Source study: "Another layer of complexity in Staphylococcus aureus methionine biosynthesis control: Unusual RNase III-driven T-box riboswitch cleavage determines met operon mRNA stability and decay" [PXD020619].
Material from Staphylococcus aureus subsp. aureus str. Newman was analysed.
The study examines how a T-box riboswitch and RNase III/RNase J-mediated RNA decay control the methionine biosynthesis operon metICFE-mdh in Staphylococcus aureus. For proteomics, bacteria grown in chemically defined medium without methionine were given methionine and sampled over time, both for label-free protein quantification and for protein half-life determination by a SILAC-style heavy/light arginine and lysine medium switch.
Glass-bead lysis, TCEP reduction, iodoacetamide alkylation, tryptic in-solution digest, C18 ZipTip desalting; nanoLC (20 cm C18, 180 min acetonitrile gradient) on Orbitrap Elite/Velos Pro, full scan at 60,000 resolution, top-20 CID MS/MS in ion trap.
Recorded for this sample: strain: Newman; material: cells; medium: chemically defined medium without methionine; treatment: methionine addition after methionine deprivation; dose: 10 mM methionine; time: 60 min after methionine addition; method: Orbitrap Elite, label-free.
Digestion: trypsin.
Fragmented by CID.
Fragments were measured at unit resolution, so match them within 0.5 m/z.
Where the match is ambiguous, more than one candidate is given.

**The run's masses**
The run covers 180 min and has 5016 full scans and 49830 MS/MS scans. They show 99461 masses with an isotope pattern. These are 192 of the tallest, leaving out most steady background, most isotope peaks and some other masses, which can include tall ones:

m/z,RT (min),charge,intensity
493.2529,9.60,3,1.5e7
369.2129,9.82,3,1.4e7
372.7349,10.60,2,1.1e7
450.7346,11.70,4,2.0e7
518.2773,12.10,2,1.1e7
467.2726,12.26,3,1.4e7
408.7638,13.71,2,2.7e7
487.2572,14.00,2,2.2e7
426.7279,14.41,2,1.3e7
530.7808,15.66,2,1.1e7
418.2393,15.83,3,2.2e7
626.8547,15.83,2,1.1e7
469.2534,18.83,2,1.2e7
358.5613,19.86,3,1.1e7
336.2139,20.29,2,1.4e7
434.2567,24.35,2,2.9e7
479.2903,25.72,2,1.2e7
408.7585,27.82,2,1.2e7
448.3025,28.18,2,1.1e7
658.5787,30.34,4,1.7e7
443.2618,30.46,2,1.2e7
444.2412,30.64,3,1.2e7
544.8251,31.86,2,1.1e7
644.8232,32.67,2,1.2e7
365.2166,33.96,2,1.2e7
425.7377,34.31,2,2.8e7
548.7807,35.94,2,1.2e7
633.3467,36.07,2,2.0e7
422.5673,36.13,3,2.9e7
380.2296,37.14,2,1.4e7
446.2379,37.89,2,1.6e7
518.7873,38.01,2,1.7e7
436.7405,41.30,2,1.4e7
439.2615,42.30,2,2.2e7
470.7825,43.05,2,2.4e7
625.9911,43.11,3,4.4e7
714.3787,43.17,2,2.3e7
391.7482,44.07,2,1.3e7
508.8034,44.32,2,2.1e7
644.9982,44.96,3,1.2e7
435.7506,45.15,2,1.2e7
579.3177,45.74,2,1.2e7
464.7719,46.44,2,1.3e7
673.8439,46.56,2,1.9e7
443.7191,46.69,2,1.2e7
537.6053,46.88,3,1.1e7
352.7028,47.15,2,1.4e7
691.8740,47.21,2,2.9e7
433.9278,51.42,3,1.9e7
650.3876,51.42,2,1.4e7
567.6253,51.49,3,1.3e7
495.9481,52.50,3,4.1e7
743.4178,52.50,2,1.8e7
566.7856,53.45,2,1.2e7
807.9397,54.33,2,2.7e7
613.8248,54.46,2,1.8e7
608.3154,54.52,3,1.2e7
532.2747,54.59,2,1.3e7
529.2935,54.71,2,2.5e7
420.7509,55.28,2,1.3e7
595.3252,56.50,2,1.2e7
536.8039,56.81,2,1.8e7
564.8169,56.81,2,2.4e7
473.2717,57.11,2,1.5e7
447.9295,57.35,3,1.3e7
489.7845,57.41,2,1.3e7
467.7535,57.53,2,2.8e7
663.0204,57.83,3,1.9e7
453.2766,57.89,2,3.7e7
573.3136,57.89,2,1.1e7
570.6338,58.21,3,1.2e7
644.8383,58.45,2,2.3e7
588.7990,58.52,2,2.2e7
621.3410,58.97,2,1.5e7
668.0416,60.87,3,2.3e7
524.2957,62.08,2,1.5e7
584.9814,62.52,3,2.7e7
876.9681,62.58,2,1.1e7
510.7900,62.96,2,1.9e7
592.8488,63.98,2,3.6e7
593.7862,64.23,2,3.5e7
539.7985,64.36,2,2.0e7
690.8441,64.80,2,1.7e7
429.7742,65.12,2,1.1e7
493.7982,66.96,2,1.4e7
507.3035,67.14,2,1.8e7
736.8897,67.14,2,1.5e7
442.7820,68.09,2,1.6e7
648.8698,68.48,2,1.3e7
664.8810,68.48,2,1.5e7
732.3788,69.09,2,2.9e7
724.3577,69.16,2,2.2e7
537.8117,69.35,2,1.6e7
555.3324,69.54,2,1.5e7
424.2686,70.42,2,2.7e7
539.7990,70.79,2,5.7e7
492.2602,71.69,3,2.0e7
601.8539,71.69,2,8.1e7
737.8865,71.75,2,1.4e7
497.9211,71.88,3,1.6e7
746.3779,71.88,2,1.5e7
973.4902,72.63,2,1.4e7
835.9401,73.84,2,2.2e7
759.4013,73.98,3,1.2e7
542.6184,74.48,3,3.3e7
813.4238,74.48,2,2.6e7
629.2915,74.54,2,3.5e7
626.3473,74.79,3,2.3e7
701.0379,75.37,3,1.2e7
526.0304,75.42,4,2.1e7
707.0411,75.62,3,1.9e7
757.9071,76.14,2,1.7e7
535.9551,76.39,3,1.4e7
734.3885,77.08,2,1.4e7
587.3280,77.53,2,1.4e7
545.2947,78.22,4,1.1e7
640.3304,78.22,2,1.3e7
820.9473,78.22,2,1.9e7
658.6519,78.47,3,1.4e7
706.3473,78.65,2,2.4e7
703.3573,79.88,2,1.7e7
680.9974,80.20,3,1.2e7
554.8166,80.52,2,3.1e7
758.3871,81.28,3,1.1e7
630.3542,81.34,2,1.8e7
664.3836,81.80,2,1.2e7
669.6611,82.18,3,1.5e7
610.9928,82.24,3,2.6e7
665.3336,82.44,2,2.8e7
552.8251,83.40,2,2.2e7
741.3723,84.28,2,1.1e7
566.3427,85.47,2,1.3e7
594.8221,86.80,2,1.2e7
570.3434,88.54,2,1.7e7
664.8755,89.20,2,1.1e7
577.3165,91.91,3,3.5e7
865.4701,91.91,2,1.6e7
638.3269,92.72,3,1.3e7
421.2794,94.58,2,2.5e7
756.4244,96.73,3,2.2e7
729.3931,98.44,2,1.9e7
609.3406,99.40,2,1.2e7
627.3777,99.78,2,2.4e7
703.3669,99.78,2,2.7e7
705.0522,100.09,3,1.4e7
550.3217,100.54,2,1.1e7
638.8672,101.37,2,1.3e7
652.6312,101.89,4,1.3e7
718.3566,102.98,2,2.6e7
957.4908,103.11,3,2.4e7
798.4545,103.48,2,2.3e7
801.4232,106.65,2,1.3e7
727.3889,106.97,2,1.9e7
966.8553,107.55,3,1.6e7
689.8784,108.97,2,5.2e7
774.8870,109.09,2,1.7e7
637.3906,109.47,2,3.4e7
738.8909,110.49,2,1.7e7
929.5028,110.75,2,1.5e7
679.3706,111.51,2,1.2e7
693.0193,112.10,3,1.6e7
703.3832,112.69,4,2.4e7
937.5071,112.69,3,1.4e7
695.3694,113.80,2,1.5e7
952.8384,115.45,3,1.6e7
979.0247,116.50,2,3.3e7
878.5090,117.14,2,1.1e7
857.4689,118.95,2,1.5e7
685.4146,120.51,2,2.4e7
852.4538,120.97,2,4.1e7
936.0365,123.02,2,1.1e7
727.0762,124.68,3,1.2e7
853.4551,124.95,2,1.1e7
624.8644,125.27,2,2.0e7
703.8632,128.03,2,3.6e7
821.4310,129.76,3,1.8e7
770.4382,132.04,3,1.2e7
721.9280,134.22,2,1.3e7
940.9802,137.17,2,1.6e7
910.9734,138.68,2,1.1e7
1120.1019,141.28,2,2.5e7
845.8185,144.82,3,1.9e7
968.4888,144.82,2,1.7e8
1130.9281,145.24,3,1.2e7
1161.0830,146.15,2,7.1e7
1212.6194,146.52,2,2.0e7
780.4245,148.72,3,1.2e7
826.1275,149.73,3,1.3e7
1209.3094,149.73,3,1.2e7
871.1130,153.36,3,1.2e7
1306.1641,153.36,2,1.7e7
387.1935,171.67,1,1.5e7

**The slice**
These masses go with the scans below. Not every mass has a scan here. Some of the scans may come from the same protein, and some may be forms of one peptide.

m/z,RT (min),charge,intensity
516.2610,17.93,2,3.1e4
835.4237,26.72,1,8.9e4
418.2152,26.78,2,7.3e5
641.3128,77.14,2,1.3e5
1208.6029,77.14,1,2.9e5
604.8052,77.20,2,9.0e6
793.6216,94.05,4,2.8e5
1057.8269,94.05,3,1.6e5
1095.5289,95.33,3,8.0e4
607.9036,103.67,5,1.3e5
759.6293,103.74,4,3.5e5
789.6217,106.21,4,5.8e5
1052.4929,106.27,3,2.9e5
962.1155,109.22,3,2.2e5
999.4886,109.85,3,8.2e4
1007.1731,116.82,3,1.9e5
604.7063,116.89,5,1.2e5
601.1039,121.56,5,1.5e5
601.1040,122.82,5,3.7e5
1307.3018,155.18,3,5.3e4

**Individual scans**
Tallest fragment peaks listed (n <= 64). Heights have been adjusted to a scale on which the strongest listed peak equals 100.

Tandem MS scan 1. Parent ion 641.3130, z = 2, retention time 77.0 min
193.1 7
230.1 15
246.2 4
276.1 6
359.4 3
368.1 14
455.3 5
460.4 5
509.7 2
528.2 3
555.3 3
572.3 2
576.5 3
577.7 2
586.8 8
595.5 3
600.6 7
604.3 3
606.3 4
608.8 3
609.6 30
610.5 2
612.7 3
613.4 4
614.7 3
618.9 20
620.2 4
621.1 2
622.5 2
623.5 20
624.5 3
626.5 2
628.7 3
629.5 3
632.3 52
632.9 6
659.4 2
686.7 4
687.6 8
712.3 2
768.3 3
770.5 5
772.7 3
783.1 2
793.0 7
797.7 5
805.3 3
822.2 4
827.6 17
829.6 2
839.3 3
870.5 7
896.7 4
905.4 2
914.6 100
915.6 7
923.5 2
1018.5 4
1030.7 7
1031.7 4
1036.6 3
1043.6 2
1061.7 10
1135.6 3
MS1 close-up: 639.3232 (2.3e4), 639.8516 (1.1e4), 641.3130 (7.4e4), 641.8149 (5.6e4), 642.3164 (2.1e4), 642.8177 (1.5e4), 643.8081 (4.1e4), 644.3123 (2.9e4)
Best match: [Carbamidomethyl]-YM[Oxidation]SGFYTIVK (medium)
Ions assigned: a1 193.1, y2 246.2, y3 359.4, b2 368.1, b3 455.3, y4 460.4, y5 623.5, y5 M+1 624.5, prec-H2O^2 632.3, b5 659.4, y6 770.5, y7 827.6, b7-H2O 905.4, y8 914.6, y8 M+1 915.6, b7 923.5, b8-H2O 1018.5, b8 1036.6, y9-H2O 1043.6, y9 1061.7, b9 1135.6

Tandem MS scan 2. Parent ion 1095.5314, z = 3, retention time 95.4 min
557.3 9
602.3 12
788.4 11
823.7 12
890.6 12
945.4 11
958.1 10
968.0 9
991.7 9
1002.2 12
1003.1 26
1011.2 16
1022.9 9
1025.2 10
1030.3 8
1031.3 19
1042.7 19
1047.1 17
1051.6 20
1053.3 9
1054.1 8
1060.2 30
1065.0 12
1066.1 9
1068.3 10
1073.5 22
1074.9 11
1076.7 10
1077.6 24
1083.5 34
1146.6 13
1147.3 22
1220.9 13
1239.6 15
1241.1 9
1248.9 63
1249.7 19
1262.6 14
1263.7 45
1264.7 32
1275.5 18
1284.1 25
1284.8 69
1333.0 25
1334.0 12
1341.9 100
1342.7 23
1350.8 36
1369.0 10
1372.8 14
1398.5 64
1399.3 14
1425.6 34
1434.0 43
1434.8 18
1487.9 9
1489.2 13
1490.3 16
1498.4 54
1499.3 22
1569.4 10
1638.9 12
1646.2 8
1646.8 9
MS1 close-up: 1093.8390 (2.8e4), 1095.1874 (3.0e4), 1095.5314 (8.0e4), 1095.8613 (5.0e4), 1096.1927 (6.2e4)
Best match: C[Carbamidomethyl]KEAIDAGFTSVMIDASHSPFEENVATTKK picked at isotope +1 (high)
Ions assigned: b5 602.3, b7 788.4, y15^2 823.7, y8 890.6, y18^2 1003.1, b19^2 1011.2, y21^2 1146.6, y23^2 1248.9, y11 1263.7, y11 M+1 1264.7, y24^2 1284.1, y25^2 1341.9, y12 1350.8, b25^2 1369.0, y26^2 1398.5, y27^2 1434.0, y13 1487.9, y28^2 1498.4, b29^2 1569.4, b15 1638.9

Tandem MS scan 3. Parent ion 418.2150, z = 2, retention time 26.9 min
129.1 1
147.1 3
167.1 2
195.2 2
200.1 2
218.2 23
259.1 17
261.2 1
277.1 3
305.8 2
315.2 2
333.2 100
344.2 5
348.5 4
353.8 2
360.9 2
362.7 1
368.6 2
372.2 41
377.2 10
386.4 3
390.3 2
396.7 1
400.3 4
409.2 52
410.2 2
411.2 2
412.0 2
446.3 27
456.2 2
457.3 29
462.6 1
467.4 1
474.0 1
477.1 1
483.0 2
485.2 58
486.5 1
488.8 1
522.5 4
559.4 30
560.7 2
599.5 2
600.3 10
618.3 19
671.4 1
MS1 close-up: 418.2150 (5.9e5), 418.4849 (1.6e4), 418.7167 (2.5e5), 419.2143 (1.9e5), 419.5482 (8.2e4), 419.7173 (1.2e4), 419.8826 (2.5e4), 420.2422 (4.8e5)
Best match: EM[Oxidation]LIDAK (high)
Ions assigned: y1 147.1, y2-H2O 200.1, y2 218.2, b2-H2O 259.1, b2 277.1, y3-H2O 315.2, y3 333.2, y6^2 353.8, b3-H2O 372.2, b3 390.3, prec-H2O^2 409.2, y4 446.3, b4-H2O 485.2, y5 559.4, b5-H2O 600.3, b5 618.3

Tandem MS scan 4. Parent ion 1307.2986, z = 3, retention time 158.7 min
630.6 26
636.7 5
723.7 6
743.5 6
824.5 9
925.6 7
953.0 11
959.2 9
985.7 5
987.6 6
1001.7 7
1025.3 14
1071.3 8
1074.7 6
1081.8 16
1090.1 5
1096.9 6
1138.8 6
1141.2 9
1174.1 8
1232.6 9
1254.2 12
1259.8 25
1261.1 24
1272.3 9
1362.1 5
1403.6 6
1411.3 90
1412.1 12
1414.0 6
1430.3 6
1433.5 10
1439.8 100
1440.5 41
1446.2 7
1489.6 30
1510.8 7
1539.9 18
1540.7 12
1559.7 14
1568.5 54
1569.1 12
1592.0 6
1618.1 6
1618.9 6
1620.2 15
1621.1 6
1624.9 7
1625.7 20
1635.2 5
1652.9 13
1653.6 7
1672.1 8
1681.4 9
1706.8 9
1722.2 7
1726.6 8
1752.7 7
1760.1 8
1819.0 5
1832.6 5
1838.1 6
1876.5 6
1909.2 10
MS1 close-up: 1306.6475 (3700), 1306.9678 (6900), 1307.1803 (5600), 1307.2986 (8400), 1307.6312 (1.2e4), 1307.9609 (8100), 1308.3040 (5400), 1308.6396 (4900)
Best match: GVSVEAELGTVGGQEDDVVADGIIYADPKEC[Carbamidomethyl]Q[Deamidated]ELVEK (low); or GVSVEAELGTVGGQ[Deamidated]EDDVVADGIIYADPKEC[Carbamidomethyl]QELVEK (very low)
The doubt is over which residue is modified.
Ions assigned (top candidate): b9-H2O 824.5, b10-H2O 925.6, y22^2 1254.2, y25^2 1411.3, y26^2 1439.8, y27^2 1489.6, b16-H2O 1510.8, y28^2 1539.9, y29-NH3^2 or y29-H2O^2 1559.7, y29^2 1568.5, y30^2 1624.9, b17-H2O 1625.7, y15-NH3 1819.0

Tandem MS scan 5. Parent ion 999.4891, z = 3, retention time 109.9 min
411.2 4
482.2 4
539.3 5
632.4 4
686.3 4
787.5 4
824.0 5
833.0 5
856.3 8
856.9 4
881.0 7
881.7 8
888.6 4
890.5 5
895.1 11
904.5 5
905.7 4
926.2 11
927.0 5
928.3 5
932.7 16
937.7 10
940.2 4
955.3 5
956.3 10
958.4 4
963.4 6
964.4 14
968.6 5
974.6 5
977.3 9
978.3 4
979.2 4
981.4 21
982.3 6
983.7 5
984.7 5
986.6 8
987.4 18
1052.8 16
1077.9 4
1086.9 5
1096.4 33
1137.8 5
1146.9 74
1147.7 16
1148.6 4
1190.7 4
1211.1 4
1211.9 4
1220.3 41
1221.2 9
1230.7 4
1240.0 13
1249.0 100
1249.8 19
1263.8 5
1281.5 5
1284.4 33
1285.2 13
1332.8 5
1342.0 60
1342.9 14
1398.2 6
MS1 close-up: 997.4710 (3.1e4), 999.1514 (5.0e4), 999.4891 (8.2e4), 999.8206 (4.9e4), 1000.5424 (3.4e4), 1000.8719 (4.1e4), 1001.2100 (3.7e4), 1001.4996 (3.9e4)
Best match: EAIDAGFTSVMIDASHSPFEENVATTKK picked at isotope +1 (fairly high)
Ions assigned: b4-H2O 411.2, b5-H2O 482.2, b6-H2O 539.3, y11^2 632.4, b7-H2O 686.3, y16^2 881.0, y8 890.5, y25^3 895.1, y26^3 932.7, y17^2 937.7, y27^3 956.3, y19^2 1052.8, y20^2 1096.4, y21^2 1146.9, y22^2 1220.3, y23-H2O^2 or y23-NH3^2 1240.0, y23^2 1249.0, y11 1263.8, y24^2 1284.4, y25^2 1342.0, y26^2 1398.2

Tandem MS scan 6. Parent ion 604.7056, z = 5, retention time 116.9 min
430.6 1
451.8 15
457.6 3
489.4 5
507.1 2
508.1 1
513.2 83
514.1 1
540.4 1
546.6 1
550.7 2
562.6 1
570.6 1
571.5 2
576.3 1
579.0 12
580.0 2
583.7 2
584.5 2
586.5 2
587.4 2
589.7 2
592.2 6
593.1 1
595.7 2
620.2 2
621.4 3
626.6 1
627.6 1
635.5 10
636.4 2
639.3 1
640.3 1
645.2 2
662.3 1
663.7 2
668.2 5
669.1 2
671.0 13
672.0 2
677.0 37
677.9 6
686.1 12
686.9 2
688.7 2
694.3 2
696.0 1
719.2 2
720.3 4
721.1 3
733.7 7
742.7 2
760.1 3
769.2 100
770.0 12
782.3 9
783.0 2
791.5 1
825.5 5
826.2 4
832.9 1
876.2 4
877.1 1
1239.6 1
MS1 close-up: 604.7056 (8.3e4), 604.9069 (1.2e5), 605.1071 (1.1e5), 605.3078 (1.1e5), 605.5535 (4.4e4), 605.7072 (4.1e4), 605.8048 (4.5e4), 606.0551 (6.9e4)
Best match: M[Oxidation]VEGLMHDLNITIPVAIHLDHGSSFEK (low); or MVEGLM[Oxidation]HDLNITIPVAIHLDHGSSFEK (low)
The doubt is over which residue is modified.
Ions assigned (top candidate): y14^3 513.2, b10^2 or y10^2 579.0, b11^2 or y11^2 635.5, y12^2 671.0, b6 or b12-H2O^2 677.0, b12^2 686.1, y13^2 720.3, y14^2 769.2

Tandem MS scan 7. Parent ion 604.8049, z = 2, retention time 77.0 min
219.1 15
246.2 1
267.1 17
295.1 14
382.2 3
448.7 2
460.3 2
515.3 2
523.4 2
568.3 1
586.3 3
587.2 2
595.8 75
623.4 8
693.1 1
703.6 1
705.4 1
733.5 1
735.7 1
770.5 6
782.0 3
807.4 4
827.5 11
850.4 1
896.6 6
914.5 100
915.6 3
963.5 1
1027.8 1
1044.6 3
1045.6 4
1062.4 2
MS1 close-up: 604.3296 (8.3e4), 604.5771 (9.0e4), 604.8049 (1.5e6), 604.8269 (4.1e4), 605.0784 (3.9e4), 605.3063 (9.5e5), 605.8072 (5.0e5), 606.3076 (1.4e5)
Best match: YMSGFYTIVK (high)
Ions assigned: y2 246.2, a2 267.1, b2 295.1, b3 382.2, y4 460.3, b5 586.3, prec-H2O^2 595.8, y5 623.4, y6 770.5, y7 827.5, b7 850.4, y8-H2O 896.6, y8 914.5, y8 M+1 915.6, b8 963.5, b9-H2O 1044.6, y9 1045.6, b9 1062.4

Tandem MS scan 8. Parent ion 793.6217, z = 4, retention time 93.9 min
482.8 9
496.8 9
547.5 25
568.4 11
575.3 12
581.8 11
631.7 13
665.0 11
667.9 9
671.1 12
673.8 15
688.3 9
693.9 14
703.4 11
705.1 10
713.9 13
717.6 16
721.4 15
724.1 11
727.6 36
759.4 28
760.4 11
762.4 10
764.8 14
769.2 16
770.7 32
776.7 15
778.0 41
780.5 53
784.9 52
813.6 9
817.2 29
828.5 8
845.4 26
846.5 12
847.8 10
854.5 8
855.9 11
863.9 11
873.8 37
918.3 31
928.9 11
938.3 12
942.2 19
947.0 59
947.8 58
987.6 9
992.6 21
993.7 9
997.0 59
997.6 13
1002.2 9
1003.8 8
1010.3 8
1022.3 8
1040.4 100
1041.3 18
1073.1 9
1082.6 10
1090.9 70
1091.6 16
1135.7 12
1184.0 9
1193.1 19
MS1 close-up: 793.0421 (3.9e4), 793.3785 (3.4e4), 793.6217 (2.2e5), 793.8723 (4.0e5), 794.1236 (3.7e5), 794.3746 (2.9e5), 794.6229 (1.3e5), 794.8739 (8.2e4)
Best match: C[Carbamidomethyl]KEAIDAGFTSVM[Oxidation]IDASHSPFEENVATTK (high)
Ions assigned: b9^2 496.8, b10^2 547.5, b13^2 713.9, b6 717.6, y20^3 727.6, b14^2 770.7, y15^2 817.2, b8 845.4, b8 M+1 846.5, b16-H2O^2 854.5, y16^2 873.8, b25^3 918.3, y17^2 947.0, b9 992.6, b9 M+1 993.7, y18^2 997.0, y19^2 1040.4, y20^2 1090.9, y10 1135.7

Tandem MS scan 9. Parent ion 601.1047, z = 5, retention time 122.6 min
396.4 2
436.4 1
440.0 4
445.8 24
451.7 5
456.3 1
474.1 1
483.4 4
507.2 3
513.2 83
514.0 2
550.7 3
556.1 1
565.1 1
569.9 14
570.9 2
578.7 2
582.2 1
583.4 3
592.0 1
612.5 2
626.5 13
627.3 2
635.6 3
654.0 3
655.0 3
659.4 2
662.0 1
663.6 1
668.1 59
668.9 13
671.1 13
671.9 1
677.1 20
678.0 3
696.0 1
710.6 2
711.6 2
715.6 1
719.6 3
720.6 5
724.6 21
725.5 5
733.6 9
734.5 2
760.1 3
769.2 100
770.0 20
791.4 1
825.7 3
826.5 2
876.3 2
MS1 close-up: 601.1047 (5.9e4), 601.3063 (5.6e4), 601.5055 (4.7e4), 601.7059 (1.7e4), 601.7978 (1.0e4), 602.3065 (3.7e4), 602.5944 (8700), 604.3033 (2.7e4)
Best match: M[Oxidation]VE[Dehydrated]GLMHDLNITIPVAIHLDHGSSFEK (low); or MVE[Dehydrated]GLM[Oxidation]HDLNITIPVAIHLDHGSSFEK (very low); or MVEGLM[Oxidation]HD[Dehydrated]LNITIPVAIHLDHGSSFEK (very low)
The doubt is over which residue is modified.
Ions assigned (top candidate): y14^3 or b9^2 513.2, b10^2 569.9, b11^2 626.5, y12^2 671.1, b12^2 677.1, y13^2 720.6, b13-H2O^2 724.6, b13^2 733.6, y14^2 769.2

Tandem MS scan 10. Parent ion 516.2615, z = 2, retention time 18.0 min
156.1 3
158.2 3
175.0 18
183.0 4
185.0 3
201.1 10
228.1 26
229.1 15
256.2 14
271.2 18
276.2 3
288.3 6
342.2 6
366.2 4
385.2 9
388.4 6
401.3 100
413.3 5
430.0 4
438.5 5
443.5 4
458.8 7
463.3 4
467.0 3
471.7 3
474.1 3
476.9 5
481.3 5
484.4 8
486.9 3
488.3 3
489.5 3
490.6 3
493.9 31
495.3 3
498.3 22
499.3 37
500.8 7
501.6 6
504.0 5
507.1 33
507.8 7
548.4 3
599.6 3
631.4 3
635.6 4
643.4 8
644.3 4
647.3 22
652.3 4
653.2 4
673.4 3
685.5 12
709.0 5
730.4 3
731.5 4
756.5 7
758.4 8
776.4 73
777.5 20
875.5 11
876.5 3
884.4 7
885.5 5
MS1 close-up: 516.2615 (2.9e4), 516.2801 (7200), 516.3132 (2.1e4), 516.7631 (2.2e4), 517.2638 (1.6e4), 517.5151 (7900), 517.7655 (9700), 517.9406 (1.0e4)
Best match: [Carbamidomethyl]-VVEYAHEK (medium)
Ions assigned: a2 228.1, b2 256.2, y2 276.2, b3 385.2, y3 413.3, prec-H2O^2 507.1, b4 548.4, y5 647.3, b6 756.5, y6-H2O 758.4, y6 776.4, y6 M+1 777.5, y7 875.5, y7 M+1 876.5

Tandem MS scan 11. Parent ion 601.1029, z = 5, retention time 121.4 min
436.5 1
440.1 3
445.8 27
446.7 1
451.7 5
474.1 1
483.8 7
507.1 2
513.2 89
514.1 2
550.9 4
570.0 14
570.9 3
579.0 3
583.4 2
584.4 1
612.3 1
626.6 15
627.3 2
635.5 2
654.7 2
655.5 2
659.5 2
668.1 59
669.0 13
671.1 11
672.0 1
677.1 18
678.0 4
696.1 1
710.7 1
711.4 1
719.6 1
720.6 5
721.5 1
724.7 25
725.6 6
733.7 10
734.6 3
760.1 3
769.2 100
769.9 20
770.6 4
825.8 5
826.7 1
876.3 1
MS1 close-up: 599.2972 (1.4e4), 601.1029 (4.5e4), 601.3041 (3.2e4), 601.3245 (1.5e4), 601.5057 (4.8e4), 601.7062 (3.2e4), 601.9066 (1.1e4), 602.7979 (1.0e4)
Best match: M[Oxidation]VE[Dehydrated]GLMHDLNITIPVAIHLDHGSSFEK (very low); or MVE[Dehydrated]GLM[Oxidation]HDLNITIPVAIHLDHGSSFEK (very low); or MVEGLM[Oxidation]HD[Dehydrated]LNITIPVAIHLDHGSSFEK (very low)
The doubt is over which residue is modified.
Ions assigned (top candidate): b10^2 570.0, b11^2 626.6, y12^2 671.1, b12^2 677.1, y13^2 720.6, b13^2 733.7, y14^2 769.2

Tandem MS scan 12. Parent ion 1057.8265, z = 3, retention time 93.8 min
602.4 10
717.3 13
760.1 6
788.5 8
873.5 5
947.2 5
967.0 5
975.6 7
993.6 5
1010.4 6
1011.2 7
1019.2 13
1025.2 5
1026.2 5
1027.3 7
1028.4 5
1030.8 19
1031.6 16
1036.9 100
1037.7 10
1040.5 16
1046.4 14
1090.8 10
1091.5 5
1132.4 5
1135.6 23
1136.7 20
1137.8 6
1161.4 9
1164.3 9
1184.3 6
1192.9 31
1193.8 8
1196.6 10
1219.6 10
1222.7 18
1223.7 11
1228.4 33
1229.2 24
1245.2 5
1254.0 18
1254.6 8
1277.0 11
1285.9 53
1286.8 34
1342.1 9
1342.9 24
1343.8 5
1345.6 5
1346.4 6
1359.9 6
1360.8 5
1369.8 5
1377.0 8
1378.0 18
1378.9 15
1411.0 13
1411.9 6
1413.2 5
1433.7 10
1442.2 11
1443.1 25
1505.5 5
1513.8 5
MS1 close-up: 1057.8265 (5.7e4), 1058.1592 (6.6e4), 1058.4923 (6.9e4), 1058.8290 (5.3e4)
Same neutral mass as scan 8, at another charge and at about the same time. Shared peaks include scan 8's b6, y10, y17^2 and y20^2.
Best match: C[Carbamidomethyl]KEAIDAGFTSVM[Oxidation]IDASHSPFEENVATTK (high)
Ions assigned: b5 602.4, b6 717.3, b7 788.5, y17^2 947.2, b19^2 1019.2, y20^2 1090.8, y10 1135.6, y10 M+1 1136.7, y21^2 1164.3, y22^2 1192.9, b22-H2O^2 1196.6, y11 1222.7, y11 M+1 1223.7, y23^2 1228.4, y24^2 1285.9, y25^2 1342.1, y12 1359.9, y12 M+1 1360.8, y26^2 1378.0, y27^2 1442.2

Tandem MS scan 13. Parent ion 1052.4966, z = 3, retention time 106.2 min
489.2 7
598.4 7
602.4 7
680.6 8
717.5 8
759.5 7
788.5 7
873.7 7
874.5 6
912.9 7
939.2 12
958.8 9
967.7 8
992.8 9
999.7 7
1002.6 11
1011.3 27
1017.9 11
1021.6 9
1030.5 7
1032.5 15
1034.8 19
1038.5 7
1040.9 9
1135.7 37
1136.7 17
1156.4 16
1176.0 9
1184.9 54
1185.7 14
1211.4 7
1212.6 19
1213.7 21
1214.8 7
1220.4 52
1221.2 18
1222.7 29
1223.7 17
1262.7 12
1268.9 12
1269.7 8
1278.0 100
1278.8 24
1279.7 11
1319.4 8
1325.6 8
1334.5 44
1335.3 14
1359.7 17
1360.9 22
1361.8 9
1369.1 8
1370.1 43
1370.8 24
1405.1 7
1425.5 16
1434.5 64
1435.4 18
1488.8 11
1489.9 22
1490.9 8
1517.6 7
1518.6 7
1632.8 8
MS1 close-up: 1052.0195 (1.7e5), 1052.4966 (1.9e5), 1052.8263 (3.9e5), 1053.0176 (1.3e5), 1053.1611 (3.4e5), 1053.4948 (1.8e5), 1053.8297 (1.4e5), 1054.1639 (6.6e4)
Compared with scan 12, this peptide measures about 15.99 Da lighter. Recurring here: that scan's b5, b6, b7, y10, y11 and y12. Moved by the same mass, divided by the ion's charge: that scan's b19^2 to 1011.3, y17^2 to 939.2, y21^2 to 1156.4, y22^2 to 1184.9, y23^2 to 1220.4.
Best match: C[Carbamidomethyl]KEAIDAGFTSVMIDASHSPFEENVATTK (high)
Ions assigned: b4 489.2, b5 602.4, y12^2 680.6, b6 717.5, y14^2 759.5, b7 788.5, y16^2 873.7, y17^2 939.2, b18-H2O^2 958.8, b18^2 967.7, b9 992.8, b19^2 1011.3, y9-NH3 1021.6, y19^2 1032.5, y9 1038.5, y10 1135.7, y10 M+1 1136.7, y21^2 1156.4, y22^2 1184.9, y23^2 1220.4, y11 1222.7, y11 M+1 1223.7, y24-H2O^2 1268.9, y24^2 1278.0, b24^2 1319.4, y25^2 1334.5, y12 1359.7, y26-H2O^2 1360.9, y26^2 1370.1, y27^2 1434.5, y15 1632.8

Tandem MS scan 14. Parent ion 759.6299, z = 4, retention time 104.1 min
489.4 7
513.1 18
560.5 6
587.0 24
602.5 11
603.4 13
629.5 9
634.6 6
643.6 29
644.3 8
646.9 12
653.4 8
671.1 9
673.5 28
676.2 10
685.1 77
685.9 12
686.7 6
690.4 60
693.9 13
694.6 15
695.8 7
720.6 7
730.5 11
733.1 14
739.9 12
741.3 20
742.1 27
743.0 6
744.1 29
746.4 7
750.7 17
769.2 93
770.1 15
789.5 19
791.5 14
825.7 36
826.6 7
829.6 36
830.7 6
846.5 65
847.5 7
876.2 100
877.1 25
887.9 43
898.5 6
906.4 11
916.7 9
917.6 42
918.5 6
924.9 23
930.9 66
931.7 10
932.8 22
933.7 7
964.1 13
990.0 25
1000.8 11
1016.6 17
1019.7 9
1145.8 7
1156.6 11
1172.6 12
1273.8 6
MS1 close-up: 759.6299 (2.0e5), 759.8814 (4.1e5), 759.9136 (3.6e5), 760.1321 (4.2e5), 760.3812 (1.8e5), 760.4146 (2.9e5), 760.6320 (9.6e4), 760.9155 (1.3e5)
Best match: M[Oxidation]VEGLM[Oxidation]HDLNITIPVAIHLDHGSSFEK (high)
Ions assigned: y14^3 513.1, b10^2 587.0, b11^2 643.6, b12^2 693.9, y13^2 720.6, b13-H2O^2 741.3, b13^2 750.7, y14^2 769.2, y7 791.5, y15^2 825.7, y16^2 876.2, y24^3 887.9, y8 906.4, y25^3 930.9, y17^2 932.8, y18^2 990.0, y9 1019.7, y10 1156.6, b10 1172.6

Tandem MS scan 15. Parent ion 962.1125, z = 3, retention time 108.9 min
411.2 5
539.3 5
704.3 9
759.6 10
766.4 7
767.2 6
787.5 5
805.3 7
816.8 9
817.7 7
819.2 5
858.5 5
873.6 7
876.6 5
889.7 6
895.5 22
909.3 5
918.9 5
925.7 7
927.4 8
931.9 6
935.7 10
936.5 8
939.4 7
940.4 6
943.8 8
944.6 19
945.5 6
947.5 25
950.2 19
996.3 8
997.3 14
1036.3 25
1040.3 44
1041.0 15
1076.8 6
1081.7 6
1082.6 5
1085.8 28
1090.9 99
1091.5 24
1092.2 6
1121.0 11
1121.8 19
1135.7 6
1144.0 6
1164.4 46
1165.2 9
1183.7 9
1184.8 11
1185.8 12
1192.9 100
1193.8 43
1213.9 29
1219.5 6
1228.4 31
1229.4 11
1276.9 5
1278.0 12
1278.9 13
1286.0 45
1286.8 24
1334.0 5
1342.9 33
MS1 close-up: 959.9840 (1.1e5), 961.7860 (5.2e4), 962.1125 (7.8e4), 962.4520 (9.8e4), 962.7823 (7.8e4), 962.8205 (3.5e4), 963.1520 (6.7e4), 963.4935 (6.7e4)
Compared with scan 12, this peptide measures about 287.14 Da lighter. The peaks in common include scan 12's y17^2, y20^2, y21^2, y22^2, y23^2 and y24^2.
Best match: EAIDAGFTSVM[Oxidation]IDASHSPFEEN[Deamidated]VATTK (medium)
Ions assigned: b4-H2O 411.2, b6-H2O 539.3, b7 704.3, b8-H2O 787.5, b8 805.3, y25^3 895.5, y17^2 947.5, y18^2 or b19^2 997.3, y19^2 1040.3, y20^2 1090.9, y21^2 1164.4, b22^2 1183.7, y22^2 1192.9, y23^2 1228.4, y24^2 1286.0, y25^2 1342.9

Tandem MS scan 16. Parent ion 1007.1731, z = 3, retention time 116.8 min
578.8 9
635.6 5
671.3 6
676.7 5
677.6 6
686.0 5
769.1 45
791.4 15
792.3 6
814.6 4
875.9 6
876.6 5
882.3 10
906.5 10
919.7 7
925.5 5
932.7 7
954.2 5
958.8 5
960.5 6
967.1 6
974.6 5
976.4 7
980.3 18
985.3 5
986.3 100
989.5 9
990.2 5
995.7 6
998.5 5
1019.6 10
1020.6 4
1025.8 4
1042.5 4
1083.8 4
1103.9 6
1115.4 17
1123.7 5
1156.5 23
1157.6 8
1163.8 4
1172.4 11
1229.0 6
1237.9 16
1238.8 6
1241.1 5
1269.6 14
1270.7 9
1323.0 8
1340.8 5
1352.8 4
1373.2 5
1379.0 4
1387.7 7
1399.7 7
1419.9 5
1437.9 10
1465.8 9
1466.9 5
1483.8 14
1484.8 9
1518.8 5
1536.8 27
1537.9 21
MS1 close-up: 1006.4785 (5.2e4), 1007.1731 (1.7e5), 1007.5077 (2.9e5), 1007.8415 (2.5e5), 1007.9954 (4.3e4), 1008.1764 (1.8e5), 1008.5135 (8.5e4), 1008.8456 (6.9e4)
Against scan 14, the neutral mass is about 15.99 Da lighter. The peaks in common include that scan's y7, y8, y9 and y14^2. Moved by the same mass, divided by the ion's charge: scan 14's b12^2 to 686.0, y24^3 to 882.3.
Best match: M[Oxidation]VEGLMHDLNITIPVAIHLDHGSSFEK (medium); or MVEGLM[Oxidation]HDLNITIPVAIHLDHGSSFEK (very low)
The doubt is over which residue is modified.
Ions assigned (top candidate): b10^2 or y10^2 578.8, b12^2 686.0, y14^2 769.1, y7 791.4, y7 M+1 792.3, y24^3 882.3, y8 906.5, y18^2 989.5, y9 1019.6, y9 M+1 1020.6, b9 1042.5, b20^2 1115.4, y10 or b10 1156.5, y21^2 1172.4, y22^2 1237.9, y11 or b11 1269.6, y24^2 1323.0, b12-H2O 1352.8, b13 1483.8, b13 M+1 1484.8, y14-H2O 1518.8, y14 1536.8, y14 M+1 1537.9

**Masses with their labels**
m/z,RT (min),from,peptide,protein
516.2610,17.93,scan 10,[Carbamidomethyl]-VVEYAHEK (uncertain),"fba, if the peptide is right"
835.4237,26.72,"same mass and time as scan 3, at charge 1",EM[Oxidation]LIDAK,fba
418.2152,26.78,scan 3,EM[Oxidation]LIDAK,fba
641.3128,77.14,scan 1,[Carbamidomethyl]-YM[Oxidation]SGFYTIVK (uncertain),"fba, if the peptide is right"
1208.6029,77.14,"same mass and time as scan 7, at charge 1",YMSGFYTIVK,fba
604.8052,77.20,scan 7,YMSGFYTIVK,fba
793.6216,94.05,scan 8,C[Carbamidomethyl]KEAIDAGFTSVM[Oxidation]IDASHSPFEENVATTK,fba
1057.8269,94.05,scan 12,C[Carbamidomethyl]KEAIDAGFTSVM[Oxidation]IDASHSPFEENVATTK,fba
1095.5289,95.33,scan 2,C[Carbamidomethyl]KEAIDAGFTSVMIDASHSPFEENVATTKK picked at isotope +1,fba
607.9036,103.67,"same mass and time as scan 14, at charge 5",M[Oxidation]VEGLM[Oxidation]HDLNITIPVAIHLDHGSSFEK,fba
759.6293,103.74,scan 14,M[Oxidation]VEGLM[Oxidation]HDLNITIPVAIHLDHGSSFEK,fba
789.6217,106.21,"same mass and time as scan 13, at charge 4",C[Carbamidomethyl]KEAIDAGFTSVMIDASHSPFEENVATTK,fba
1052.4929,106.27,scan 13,C[Carbamidomethyl]KEAIDAGFTSVMIDASHSPFEENVATTK,fba
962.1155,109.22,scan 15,EAIDAGFTSVM[Oxidation]IDASHSPFEEN[Deamidated]VATTK (uncertain),"fba, if the peptide is right"
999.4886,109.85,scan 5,EAIDAGFTSVMIDASHSPFEENVATTKK picked at isotope +1,fba
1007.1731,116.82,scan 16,M[Oxidation]VEGLMHDLNITIPVAIHLDHGSSFEK (site uncertain),fba
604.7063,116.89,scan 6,M[Oxidation]VEGLMHDLNITIPVAIHLDHGSSFEK (site uncertain),fba
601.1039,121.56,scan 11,M[Oxidation]VE[Dehydrated]GLMHDLNITIPVAIHLDHGSSFEK (only a guess),"fba, if the peptide is right"
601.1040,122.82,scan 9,M[Oxidation]VE[Dehydrated]GLMHDLNITIPVAIHLDHGSSFEK (site uncertain),fba
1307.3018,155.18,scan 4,GVSVEAELGTVGGQEDDVVADGIIYADPKEC[Carbamidomethyl]Q[Deamidated]ELVEK (only a guess),"fba, if the peptide is right"

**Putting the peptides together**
- Scans 2, 3, 5, 6, 7, 8, 9, 12, 13, 14 and 16: 6 peptides of Fructose-bisphosphate aldolase (fba, P67477). These scans cover residues 8-14 and 56-122 of its 286 residues. Scans 1, 4, 10, 11 and 15 may belong here too.